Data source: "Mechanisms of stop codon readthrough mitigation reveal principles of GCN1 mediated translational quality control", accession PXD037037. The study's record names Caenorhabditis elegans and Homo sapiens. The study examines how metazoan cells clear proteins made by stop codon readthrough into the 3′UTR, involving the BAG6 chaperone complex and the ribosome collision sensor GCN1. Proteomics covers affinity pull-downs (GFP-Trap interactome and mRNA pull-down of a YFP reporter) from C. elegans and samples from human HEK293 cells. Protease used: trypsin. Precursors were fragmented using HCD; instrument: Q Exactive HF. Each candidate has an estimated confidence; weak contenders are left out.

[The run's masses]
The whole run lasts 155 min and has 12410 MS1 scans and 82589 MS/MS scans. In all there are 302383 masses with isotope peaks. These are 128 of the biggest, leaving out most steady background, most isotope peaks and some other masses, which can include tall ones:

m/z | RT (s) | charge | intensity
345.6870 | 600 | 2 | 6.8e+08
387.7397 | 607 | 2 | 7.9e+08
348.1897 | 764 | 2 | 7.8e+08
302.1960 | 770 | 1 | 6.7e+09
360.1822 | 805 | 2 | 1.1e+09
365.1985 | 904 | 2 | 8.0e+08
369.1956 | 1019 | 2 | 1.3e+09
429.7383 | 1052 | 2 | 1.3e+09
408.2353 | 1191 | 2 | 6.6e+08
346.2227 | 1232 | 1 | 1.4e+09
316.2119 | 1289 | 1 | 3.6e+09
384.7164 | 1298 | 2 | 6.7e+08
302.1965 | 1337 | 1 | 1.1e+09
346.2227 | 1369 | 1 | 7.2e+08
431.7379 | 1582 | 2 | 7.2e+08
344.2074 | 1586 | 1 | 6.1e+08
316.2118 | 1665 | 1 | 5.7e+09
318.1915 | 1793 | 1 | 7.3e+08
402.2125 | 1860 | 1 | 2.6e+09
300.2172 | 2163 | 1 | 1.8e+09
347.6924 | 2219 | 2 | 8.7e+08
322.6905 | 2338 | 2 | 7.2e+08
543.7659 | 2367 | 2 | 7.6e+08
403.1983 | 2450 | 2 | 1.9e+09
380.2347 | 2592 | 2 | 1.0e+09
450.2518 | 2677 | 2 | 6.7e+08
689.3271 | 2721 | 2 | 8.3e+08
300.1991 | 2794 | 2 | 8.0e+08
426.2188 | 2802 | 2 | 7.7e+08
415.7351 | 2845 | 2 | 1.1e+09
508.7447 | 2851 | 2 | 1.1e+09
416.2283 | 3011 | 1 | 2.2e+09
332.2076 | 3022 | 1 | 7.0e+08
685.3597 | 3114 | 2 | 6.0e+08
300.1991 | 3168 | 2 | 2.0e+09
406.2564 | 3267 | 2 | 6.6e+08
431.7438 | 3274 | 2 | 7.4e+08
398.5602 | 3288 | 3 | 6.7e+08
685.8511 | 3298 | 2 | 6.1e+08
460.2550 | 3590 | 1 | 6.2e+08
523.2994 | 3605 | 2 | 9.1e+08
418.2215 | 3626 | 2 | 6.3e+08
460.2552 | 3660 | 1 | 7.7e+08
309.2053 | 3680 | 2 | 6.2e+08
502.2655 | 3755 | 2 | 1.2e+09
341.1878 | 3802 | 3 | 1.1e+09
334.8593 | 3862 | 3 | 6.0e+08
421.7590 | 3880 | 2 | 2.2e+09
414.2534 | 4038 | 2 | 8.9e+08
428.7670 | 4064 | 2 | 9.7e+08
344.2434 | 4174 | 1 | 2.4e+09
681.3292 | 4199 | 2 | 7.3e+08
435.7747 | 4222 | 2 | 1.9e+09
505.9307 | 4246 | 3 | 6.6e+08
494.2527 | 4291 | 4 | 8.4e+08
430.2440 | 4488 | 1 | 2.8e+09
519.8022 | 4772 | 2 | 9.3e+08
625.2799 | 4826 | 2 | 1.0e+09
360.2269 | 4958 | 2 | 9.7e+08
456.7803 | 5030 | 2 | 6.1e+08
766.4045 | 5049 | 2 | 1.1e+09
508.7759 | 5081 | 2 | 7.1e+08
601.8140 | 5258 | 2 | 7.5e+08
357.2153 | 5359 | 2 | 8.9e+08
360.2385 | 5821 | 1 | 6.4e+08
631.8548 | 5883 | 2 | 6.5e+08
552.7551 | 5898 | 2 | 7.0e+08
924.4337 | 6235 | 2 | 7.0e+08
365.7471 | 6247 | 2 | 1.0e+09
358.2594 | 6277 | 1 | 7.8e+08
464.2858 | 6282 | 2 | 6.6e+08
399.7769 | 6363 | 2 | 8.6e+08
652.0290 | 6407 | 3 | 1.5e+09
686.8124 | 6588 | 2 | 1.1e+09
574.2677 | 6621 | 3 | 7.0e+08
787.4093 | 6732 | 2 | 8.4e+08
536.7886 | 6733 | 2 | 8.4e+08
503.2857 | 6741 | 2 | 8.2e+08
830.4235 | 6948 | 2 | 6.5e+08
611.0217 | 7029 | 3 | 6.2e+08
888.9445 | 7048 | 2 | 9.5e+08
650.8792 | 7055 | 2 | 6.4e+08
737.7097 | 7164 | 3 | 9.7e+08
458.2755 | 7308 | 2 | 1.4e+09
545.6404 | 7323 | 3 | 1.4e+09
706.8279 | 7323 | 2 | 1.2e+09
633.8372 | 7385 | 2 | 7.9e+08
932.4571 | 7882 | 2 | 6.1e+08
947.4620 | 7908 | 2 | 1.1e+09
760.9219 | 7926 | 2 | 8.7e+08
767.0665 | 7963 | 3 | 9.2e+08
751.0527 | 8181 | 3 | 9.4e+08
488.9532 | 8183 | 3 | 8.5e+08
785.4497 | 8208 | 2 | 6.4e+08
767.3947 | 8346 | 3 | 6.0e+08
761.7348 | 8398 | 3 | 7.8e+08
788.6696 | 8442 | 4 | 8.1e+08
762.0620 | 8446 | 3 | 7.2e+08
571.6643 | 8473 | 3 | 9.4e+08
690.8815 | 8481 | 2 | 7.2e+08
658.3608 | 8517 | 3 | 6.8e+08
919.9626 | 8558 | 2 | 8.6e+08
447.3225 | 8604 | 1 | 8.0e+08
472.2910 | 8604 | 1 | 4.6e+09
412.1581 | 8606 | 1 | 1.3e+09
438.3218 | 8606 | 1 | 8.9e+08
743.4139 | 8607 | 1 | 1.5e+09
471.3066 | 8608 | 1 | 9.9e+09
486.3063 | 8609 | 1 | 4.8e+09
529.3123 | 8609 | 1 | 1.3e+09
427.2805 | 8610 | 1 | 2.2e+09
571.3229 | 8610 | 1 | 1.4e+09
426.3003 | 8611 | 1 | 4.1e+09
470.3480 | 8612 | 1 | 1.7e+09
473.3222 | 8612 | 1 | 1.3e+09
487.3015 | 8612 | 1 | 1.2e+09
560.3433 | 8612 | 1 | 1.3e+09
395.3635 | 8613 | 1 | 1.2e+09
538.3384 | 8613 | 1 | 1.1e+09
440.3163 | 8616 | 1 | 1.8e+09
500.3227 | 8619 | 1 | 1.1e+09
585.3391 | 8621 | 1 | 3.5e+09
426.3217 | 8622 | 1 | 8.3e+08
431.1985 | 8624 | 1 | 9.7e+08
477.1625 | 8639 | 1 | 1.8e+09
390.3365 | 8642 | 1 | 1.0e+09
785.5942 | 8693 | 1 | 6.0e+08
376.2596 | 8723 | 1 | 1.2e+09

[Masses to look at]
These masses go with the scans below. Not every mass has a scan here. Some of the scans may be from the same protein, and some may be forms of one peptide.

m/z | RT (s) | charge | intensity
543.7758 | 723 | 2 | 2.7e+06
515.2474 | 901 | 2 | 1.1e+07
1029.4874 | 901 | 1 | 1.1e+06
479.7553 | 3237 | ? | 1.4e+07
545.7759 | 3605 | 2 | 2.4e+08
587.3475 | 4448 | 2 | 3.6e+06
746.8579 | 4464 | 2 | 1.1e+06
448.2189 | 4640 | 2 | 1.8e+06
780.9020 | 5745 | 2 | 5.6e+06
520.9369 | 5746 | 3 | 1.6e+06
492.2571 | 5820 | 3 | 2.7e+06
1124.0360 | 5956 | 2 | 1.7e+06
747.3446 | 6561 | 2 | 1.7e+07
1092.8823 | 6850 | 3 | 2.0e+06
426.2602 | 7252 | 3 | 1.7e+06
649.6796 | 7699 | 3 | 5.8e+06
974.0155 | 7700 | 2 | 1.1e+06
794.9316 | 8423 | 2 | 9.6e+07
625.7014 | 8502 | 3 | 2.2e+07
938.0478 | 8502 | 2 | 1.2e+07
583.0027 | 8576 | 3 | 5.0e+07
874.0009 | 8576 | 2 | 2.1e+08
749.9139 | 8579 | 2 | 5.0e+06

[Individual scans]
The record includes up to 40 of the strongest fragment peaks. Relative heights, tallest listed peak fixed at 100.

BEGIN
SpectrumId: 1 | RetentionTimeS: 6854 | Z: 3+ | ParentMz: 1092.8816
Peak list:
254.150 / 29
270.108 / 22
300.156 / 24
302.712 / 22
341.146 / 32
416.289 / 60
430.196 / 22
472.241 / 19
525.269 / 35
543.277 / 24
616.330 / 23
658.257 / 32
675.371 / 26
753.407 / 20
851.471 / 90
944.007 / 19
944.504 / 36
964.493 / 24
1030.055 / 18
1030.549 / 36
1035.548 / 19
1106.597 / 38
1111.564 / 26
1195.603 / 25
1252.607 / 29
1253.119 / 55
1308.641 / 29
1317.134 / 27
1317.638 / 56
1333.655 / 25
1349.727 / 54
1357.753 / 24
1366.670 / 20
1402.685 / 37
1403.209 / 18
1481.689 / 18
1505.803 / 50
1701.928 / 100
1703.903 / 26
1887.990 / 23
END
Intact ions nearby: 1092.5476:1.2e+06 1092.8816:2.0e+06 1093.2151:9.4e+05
Rank 1: ALEGTAVEN(deam)SEDTAGQPVGVGSVAAGGRYDGLVK selected as M+1
Confidence: 0.45
Competing matches: ALEGTAVENSEDTAGQPVGVGSVAAGGRYDGLVK selected as M+2 (confidence 0.40)
A deamidated peptide is hard to tell from a heavier isotope of the unmodified one.
Source protein: Histidine--tRNA ligase (hars-1, P34183)
Assignments (best match):
y_18 1701.928
y_18++ 851.471
y_4 416.289
y_27++ 1317.638
y_26++ 1253.119
y_14 1349.727
y_16 1505.803
y_11 1106.597
y_29++ 1402.685
y_22++ M+1 1030.549
y_20++ M+1 944.504
b_6-H2O 525.269
internal PVG 254.150
y_27-H2O++ 1308.641
y_14++ 675.371
y_25++ 1195.603
internal LEG 300.156
b_6 543.277
y_16++ 753.407
y_10 1035.548
b_5 472.241
y_20++ 944.007
y_22++ 1030.055

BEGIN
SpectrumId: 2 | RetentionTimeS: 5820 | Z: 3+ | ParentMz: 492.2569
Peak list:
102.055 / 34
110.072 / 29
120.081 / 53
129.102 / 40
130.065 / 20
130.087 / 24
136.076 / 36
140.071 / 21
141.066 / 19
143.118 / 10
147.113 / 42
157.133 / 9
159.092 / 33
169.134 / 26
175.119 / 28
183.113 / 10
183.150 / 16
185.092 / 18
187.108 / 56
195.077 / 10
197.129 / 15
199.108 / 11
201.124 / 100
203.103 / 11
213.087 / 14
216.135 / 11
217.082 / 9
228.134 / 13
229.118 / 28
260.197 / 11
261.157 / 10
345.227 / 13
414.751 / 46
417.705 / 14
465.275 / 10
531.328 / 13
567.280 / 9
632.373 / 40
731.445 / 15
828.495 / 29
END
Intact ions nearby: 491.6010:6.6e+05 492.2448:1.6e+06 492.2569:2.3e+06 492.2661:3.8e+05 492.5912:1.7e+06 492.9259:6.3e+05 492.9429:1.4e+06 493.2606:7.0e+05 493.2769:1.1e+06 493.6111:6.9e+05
Rank 1: ETEWTPVTK(cm)LGR
Confidence: 0.75
Source protein: Small ribosomal subunit protein uS5 (rps-2, P51403), if the peptide is right
Assignments:
y_7++ 414.751
y_5 632.373
a_1 102.055
W immonium 159.092
y_7 828.495
y_1 175.119
y_6 731.445
b_2-H2O 213.087
y_3 345.227
y_4 531.328
a_2 203.103
y_8++ 465.275

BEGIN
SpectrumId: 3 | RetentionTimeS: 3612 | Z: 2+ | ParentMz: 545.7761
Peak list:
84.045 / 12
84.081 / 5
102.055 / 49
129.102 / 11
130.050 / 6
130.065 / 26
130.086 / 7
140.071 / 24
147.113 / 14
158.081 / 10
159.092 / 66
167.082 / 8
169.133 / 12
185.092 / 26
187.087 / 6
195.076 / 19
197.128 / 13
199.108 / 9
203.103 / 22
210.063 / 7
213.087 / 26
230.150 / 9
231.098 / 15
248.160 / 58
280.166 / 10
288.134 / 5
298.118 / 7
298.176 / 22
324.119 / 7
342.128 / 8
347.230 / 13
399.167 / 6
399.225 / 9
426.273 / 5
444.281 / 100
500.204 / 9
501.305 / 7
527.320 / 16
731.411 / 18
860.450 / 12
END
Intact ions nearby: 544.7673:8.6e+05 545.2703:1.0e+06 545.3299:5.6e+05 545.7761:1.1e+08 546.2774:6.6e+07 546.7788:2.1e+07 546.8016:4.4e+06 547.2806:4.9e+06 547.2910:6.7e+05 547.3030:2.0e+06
Rank 1: ETEWTPVTK
Confidence: 0.99
Source protein: Small ribosomal subunit protein uS5 (rps-2, P51403)
Assignments:
y_4 444.281
W immonium 159.092
y_2 248.160
a_1 102.055
b_2-H2O 213.087
internal TPV 298.176
a_2 203.103
y_6 731.411
y_5-H2O 527.320
b_2 231.098
y_1 147.113
internal PV 197.128
y_3 347.230
y_7 860.450
internal PV-CO 169.133
E-H2O immonium 84.045
y_1-H2O 129.102
internal TPV-H2O 280.166
y_2-H2O 230.150
internal TPVT 399.225
internal TP 199.108
b_3-H2O 342.128
y_1-NH3 130.086
internal WT 288.134
y_4-H2O 426.273
K-NH3 immonium 84.081

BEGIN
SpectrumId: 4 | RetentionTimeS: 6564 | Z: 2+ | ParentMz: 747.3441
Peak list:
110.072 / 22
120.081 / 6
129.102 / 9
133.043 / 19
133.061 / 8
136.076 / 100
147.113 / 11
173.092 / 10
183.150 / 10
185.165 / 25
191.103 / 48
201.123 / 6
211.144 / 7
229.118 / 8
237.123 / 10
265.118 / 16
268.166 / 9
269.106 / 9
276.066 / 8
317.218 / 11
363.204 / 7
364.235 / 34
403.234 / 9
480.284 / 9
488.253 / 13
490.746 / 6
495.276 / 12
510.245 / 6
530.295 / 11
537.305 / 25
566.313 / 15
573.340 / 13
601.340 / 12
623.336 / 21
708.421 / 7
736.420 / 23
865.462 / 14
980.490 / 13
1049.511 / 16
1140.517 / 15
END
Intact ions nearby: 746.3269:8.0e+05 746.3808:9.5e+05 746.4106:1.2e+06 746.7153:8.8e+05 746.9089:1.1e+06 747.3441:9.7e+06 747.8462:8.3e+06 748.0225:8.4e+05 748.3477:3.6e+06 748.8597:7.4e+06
Rank 1: LLHMAGIEDC(cam)YTA
Confidence: 0.99
Source protein: Small ribosomal subunit protein uS5 (rps-2, P51403)
Assignments:
Y immonium 136.076
y_2 191.103
b_3 364.235
b_7 736.420
H immonium 110.072
b_6 623.336
C(cam) immonium 133.043
internal YT 265.118
b_5 566.313
b_10 1140.517
b_8 865.462
b_9 980.490
b_4 495.276
internal YT-CO 237.123
y_2-H2O 173.092
internal HM 269.106
internal DC(cam) 276.066
a_7 708.421
b_9++ 490.746

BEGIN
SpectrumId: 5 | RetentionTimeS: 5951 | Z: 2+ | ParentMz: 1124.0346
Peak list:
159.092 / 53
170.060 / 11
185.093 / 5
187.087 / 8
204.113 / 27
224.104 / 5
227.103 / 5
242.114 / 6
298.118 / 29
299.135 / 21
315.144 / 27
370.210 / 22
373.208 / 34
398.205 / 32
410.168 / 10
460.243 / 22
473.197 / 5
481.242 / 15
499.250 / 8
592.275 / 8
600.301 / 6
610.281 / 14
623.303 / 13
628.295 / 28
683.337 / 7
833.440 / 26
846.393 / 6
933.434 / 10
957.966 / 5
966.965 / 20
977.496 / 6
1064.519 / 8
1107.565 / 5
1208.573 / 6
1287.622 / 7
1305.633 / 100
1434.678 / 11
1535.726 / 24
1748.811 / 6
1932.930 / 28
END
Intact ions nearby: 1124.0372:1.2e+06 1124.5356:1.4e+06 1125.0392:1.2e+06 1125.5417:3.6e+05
Rank 1: no confident match

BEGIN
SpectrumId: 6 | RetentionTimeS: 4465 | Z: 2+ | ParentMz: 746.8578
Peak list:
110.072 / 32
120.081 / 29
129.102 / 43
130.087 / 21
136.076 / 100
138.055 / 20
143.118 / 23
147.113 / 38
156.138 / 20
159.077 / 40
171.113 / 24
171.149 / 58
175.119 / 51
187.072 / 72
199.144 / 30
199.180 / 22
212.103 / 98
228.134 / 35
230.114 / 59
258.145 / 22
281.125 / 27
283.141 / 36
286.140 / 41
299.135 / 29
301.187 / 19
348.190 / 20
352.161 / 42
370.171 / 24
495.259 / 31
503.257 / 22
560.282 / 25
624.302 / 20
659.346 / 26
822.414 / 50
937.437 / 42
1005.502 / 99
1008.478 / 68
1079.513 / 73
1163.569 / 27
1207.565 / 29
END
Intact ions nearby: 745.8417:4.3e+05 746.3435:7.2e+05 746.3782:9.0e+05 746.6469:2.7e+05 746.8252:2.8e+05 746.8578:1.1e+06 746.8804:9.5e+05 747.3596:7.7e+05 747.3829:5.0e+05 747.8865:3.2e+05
Rank 1: no peptide assigned

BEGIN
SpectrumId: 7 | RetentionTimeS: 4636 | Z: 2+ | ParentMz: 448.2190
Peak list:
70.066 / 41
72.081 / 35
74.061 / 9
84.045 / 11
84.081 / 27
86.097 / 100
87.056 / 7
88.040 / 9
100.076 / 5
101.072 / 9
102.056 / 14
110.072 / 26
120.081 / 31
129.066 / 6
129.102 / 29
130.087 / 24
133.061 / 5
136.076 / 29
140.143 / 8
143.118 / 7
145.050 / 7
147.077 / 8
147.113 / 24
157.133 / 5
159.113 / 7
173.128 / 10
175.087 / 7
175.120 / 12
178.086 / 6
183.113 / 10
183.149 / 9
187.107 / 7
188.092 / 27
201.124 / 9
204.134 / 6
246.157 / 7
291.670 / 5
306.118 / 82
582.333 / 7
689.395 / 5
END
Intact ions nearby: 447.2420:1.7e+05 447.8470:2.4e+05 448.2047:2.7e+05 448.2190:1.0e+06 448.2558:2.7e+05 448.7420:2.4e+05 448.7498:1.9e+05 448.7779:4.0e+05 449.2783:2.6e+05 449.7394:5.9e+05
Rank 1: no reliable match

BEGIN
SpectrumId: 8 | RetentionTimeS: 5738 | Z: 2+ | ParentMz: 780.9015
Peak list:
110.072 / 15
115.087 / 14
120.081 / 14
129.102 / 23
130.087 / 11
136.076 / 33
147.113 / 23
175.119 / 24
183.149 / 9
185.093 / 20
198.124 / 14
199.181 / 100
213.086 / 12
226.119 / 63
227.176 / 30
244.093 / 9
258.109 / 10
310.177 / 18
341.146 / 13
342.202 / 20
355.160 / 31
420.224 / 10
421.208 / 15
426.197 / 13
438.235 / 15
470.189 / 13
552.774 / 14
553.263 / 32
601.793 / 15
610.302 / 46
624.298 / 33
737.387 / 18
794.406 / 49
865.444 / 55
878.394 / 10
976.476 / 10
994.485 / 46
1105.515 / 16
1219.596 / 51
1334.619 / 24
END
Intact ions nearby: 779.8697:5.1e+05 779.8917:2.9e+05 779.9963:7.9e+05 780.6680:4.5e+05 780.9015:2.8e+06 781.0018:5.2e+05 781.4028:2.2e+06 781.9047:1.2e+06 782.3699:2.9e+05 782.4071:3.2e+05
Rank 1: LIDPQEAGLADQYK
Confidence: 0.99
Source protein: J domain-containing protein (dnj-29, Q9U1V9)
Assignments:
a_2 199.181
internal PQ 226.119
y_8 865.444
y_11 1219.596
y_7 794.406
y_11++ 610.302
y_9 994.485
Y immonium 136.076
y_5 624.298
y_4 553.263
internal PQE 355.160
b_2 227.176
y_12 1334.619
y_1-H2O 129.102
y_1 147.113
internal DP-CO 185.093
b_3 342.202
y_6 737.387
y_2 310.177
y_10-NH3 1105.515
y_11-NH3++ 601.793
y_3-NH3 421.208
y_3 438.235
internal PQ-CO 198.124
y_10-H2O++ 552.774
internal PQEA 426.197
internal DPQ 341.146
internal DPQE 470.189
internal DP 213.086
y_1-NH3 130.087
internal QE 258.109
y_3-H2O 420.224
y_9-H2O 976.476
internal DQ 244.093

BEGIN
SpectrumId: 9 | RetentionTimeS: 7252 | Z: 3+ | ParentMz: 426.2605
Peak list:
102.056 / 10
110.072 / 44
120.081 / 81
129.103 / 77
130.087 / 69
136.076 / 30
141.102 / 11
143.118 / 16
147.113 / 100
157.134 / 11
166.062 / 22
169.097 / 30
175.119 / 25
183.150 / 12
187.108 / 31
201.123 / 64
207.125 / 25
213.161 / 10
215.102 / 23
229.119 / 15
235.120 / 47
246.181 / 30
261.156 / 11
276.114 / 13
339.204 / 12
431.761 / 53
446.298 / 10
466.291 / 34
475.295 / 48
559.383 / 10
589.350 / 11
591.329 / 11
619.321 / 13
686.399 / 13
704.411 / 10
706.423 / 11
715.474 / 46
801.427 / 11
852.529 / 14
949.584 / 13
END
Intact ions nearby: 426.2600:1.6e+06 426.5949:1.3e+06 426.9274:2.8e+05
Rank 1: VDLPHGVISLVK
Confidence: 0.99
Source protein: CRIB domain-containing protein (wsp-1, Q17795)
Assignments:
y_1 147.113
y_1-H2O 129.103
y_1-NH3 130.087
internal IS 201.123
y_9++ 475.295
internal PH 235.120
y_7 715.474
H immonium 110.072
y_9-H2O++ 466.291
a_2 187.108
y_2 246.181
internal PH-CO 207.125
b_2 215.102
internal DL 229.119
y_8 852.529
y_9 949.584
b_6 619.321
a_6 591.329
y_11++ 589.350
y_4 446.298
y_5 559.383
internal VI 213.161

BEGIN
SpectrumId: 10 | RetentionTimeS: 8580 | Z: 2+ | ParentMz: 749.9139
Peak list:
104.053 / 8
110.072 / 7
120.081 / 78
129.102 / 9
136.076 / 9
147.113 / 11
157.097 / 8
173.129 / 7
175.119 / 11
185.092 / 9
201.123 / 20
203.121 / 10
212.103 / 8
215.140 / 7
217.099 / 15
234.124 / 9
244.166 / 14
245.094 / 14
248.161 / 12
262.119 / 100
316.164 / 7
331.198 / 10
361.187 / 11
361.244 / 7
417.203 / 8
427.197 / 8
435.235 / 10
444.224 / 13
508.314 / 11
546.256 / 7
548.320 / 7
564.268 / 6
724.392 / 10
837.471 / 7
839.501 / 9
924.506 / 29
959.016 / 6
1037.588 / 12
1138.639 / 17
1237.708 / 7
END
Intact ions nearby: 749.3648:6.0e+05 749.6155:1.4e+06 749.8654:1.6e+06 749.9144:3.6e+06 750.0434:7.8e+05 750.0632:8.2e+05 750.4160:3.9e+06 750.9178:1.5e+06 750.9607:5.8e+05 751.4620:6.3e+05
Rank 1: FNVTISLTDFITK
Confidence: 0.99
Source protein: Lysine--tRNA ligase (kars-1, Q22099)
Assignments:
b_2 262.119
F immonium 120.081
y_8 924.506
internal VT 201.123
y_10 1138.639
b_2-NH3 245.094
b_4-H2O 444.224
y_9 1037.588
y_2 248.161
y_1 147.113
b_3 361.187
y_4 508.314
y_6 724.392
a_2 234.124
y_1-H2O 129.102
y_3 361.244
internal TI 215.140
y_11 1237.708
y_7 837.471
internal VT-CO 173.129

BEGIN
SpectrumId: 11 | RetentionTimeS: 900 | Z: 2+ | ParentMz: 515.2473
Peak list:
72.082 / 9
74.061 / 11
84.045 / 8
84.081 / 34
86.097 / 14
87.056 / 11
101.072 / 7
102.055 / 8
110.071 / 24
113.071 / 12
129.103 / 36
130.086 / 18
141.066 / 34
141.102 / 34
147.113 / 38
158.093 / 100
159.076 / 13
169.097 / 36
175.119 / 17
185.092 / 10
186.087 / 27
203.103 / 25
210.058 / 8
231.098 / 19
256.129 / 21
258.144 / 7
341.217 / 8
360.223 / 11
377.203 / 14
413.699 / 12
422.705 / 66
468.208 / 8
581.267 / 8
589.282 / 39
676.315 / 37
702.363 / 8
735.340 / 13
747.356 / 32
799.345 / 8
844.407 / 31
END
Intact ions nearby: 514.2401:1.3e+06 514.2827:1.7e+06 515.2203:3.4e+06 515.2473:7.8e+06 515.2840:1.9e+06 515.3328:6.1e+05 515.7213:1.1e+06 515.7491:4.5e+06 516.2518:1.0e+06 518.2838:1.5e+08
Rank 1: NAPASPDTEK
Confidence: 0.99
Source protein: J domain-containing protein (dnj-29, Q9U1V9)
Assignments:
a_2 158.093
y_8++ 422.705
y_5 589.282
y_1 147.113
y_6 676.315
internal AP 169.097
y_1-H2O 129.103
internal AP-CO 141.102
K-NH3 immonium 84.081
internal AS-H2O 141.066
y_7 747.356
y_8 844.407
b_2 186.087
internal TE-CO 203.103
internal PAS 256.129
internal TE 231.098
y_1-NH3 130.086
y_3 377.203
internal AS 159.076
y_8-H2O++ 413.699
T immonium 74.061
a_1 87.056
internal SP 185.092
E-H2O immonium 84.045
E immonium 102.055
internal PASPD 468.208
y_2-H2O 258.144

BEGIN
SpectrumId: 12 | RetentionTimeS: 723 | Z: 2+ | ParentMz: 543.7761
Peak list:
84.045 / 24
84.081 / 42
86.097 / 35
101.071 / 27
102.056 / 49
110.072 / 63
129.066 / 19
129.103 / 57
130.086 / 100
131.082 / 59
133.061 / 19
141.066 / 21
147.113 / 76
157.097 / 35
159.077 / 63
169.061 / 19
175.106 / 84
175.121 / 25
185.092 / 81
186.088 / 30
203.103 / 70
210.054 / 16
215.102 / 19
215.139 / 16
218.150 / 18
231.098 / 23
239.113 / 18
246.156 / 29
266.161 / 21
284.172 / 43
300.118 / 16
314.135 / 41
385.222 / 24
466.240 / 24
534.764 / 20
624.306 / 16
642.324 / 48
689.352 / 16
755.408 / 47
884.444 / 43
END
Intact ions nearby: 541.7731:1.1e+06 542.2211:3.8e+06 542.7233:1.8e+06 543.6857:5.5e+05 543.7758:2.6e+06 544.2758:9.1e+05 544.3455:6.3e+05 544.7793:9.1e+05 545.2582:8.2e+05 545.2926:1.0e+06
Rank 1: TTEIEQTHK
Confidence: 0.99
Source protein: J domain-containing protein (dnj-29, Q9U1V9)
Assignments:
y_1-NH3 130.086
a_2 175.106
b_2-H2O 185.092
y_1 147.113
b_2 203.103
H immonium 110.072
y_1-H2O 129.103
E immonium 102.056
y_5 642.324
y_6 755.408
y_7 884.444
y_2 284.172
K-NH3 immonium 84.081
b_3-H2O 314.135
L/I immonium 86.097
Q immonium 101.071
E-H2O immonium 84.045
y_3 385.222
internal TE 231.098
y_2-H2O 266.161
precursor-H2O++ 534.764
internal TH 239.113
y_5-H2O 624.306

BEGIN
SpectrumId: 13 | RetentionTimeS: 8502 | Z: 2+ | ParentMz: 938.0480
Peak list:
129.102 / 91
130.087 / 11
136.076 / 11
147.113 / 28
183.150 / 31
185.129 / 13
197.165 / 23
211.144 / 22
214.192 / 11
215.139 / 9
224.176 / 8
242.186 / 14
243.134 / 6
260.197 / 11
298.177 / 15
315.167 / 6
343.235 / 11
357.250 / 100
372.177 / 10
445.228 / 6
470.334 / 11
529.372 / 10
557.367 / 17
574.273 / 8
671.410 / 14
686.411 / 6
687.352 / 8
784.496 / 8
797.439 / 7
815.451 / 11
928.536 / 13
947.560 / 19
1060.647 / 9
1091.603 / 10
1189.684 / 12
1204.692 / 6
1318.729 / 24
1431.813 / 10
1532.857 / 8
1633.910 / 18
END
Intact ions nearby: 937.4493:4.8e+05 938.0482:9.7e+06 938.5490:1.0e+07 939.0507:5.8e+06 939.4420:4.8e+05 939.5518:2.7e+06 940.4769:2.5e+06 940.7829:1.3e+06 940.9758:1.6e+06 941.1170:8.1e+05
Rank 1: KITTLEEIYLNSLPIK
Confidence: 0.99
Source protein: Small ribosomal subunit protein uS5 (rps-2, P51403)
Assignments:
y_3 357.250
y_1-H2O 129.102
internal LP-CO 183.150
y_1 147.113
b_11 1318.729
internal LP 211.144
y_8 947.560
y_14 1633.910
b_5 557.367
internal SLP 298.177
b_2 242.186
y_6 671.410
b_8 928.536
y_10 1189.684
b_3 343.235
y_2 260.197
Y immonium 136.076
y_4 470.334
a_2 214.192
y_1-NH3 130.087
b_7 815.451
b_9 1091.603
a_5 529.372
y_12 1431.813
internal LEE 372.177
y_9 1060.647
internal IT 215.139
y_7 784.496
y_13 1532.857
b_2-H2O 224.176
b_7-H2O 797.439
internal LE 243.134
b_6 686.411
internal TTLE 445.228
internal LNS 315.167
b_10 1204.692

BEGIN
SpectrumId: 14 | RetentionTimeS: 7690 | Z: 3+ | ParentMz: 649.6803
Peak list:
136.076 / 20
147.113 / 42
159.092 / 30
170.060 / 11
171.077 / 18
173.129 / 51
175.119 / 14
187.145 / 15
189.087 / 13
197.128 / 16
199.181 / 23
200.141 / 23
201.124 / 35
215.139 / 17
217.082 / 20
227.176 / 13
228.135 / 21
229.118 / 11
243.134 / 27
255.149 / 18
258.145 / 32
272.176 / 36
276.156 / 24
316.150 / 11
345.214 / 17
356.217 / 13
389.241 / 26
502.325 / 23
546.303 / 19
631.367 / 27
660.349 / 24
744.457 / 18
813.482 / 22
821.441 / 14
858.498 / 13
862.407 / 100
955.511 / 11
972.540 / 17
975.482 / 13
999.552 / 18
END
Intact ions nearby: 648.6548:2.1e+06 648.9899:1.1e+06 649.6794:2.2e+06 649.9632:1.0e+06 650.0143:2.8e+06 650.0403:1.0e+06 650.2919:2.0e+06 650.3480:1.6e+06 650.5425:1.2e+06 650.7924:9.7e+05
Rank 1: FRELNSDLNNLELLEK
Confidence: 0.99
Source protein: Histidine--tRNA ligase (hars-1, P34183)
Assignments:
b_7 862.407
y_1 147.113
internal DL-CO 201.124
y_2-H2O 258.145
y_5 631.367
internal EL 243.134
y_3 389.241
y_2 276.156
b_5 660.349
internal LL-CO 199.181
internal LN-CO 200.141
y_4 502.325
internal LN 228.135
b_4 546.303
y_6 744.457
internal EL-CO 215.139
y_8 972.540
internal LEL 356.217
y_7 858.498
internal LL 227.176
internal DL 229.118
internal SDL 316.150
y_8-NH3 955.511

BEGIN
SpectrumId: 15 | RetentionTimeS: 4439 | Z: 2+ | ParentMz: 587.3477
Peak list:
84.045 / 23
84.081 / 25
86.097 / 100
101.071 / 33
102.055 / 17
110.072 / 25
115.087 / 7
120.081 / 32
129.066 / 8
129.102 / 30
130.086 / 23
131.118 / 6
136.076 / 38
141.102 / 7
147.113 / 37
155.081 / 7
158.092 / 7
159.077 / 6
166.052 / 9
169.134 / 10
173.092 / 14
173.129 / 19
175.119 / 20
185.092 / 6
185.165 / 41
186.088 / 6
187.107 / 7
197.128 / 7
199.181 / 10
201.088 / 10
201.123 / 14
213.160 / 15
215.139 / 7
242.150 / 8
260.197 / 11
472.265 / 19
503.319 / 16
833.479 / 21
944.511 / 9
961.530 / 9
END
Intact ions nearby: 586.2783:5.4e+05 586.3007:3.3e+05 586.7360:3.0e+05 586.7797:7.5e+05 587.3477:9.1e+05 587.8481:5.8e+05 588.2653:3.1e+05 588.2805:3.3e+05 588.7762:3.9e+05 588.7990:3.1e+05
Rank 1: VLQGSSVGSVIK
Confidence: 0.90
Source protein: NADPH-dependent 3-demethoxyubiquinone 3-hydroxylase, mitochondrial (clk-1, P48376)
Assignments:
L/I immonium 86.097
a_2 185.165
y_1 147.113
Q immonium 101.071
y_1-H2O 129.102
K-NH3 immonium 84.081
Q-NH3 immonium 84.045
y_1-NH3 130.086
y_9 833.479
y_10-H2O++ 472.265
y_5 503.319
b_2 213.160
y_2 260.197
y_10 961.530
y_10-NH3 944.511
internal LQ 242.150
internal SV 187.107
internal QG-CO 158.092
internal QG 186.088

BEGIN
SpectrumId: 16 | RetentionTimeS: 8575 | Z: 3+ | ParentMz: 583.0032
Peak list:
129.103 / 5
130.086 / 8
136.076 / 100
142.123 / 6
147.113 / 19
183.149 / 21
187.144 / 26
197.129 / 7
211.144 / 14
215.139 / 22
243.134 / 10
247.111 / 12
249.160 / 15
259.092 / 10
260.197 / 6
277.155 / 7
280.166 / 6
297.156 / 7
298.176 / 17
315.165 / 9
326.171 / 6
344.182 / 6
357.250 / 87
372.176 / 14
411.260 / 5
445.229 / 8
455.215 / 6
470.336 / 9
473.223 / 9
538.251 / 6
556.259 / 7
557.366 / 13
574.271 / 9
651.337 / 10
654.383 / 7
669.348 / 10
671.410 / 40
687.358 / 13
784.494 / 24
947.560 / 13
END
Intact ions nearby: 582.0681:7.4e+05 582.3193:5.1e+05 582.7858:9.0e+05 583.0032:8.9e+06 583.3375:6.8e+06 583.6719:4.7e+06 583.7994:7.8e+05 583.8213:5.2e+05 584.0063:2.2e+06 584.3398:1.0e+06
Against scan 13, the neutral mass is about 128.09 Da lighter. Recurring here: scan 13's y_1, y_2, y_3, y_4, y_6, y_7 and y_8. Moved by the same mass: that scan's b_3 to 215.139 (b_2 here), b_7 to 687.358 (b_6 here).
Rank 1: ITTLEEIYLNSLPIK
Confidence: 0.99
Source protein: Small ribosomal subunit protein uS5 (rps-2, P51403)
Assignments:
Y immonium 136.076
y_3 357.250
y_6 671.410
a_2 187.144
y_7 784.494
b_2 215.139
internal LP-CO 183.149
y_1 147.113
b_3-H2O 298.176
internal IY-CO 249.160
internal LP 211.144
internal LEE 372.176
y_8 947.560
b_6 687.358
y_5 557.366
internal LE 243.134
b_6-H2O 669.348
internal EE 259.092
internal LNS 315.165
y_4 470.336
internal TLEE 473.223
internal TTLE 445.229
y_1-NH3 130.086
y_6-NH3 654.383
b_2-H2O 197.129
internal LNS-H2O 297.156
internal IY 277.155
internal TLE 344.182
y_2 260.197
internal TLE-H2O 326.171
b_4-H2O 411.260
y_1-H2O 129.103

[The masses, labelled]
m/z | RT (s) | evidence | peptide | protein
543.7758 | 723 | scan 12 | TTEIEQTHK | dnj-29
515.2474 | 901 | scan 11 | NAPASPDTEK | dnj-29
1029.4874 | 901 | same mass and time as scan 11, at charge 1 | NAPASPDTEK | dnj-29
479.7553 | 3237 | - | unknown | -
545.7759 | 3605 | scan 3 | ETEWTPVTK | rps-2
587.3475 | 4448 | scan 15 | VLQGSSVGSVIK | clk-1
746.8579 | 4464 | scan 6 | unknown | -
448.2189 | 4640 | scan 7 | unknown | -
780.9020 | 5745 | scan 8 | LIDPQEAGLADQYK | dnj-29
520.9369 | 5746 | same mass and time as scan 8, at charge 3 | LIDPQEAGLADQYK | dnj-29
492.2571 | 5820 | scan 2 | ETEWTPVTK(cm)LGR (uncertain) | rps-2, if the peptide is right
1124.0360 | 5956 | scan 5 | unknown | -
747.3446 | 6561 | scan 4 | LLHMAGIEDC(cam)YTA | rps-2
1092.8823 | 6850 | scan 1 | ALEGTAVEN(deam)SEDTAGQPVGVGSVAAGGRYDGLVK selected as M+1 (uncertain) | hars-1
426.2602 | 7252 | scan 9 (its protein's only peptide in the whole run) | VDLPHGVISLVK | wsp-1 (rests on one peptide)
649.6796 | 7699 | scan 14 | FRELNSDLNNLELLEK | hars-1
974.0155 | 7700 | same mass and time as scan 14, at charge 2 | FRELNSDLNNLELLEK | hars-1
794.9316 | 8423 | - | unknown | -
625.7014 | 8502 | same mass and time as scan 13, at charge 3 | KITTLEEIYLNSLPIK | rps-2
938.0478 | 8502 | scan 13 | KITTLEEIYLNSLPIK | rps-2
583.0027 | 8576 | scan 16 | ITTLEEIYLNSLPIK | rps-2
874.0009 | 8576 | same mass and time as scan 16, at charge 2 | ITTLEEIYLNSLPIK | rps-2
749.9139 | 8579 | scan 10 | FNVTISLTDFITK | kars-1

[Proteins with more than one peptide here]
- Scans 1 and 14: 2 peptides of Histidine--tRNA ligase (hars-1, P34183). These scans cover residues 280-295 and 355-388 of its 521 residues.
- Scans 3, 4, 13 and 16: 4 peptides of Small ribosomal subunit protein uS5 (rps-2, P51403). These scans cover residues 54-62, 71-86 and 209-221 of its 272 residues. Scan 2 may belong here too.
- Scans 8, 11 and 12: 3 peptides of J domain-containing protein (dnj-29, Q9U1V9). These scans cover residues 96-104, 476-489 and 548-557 of its 752 residues.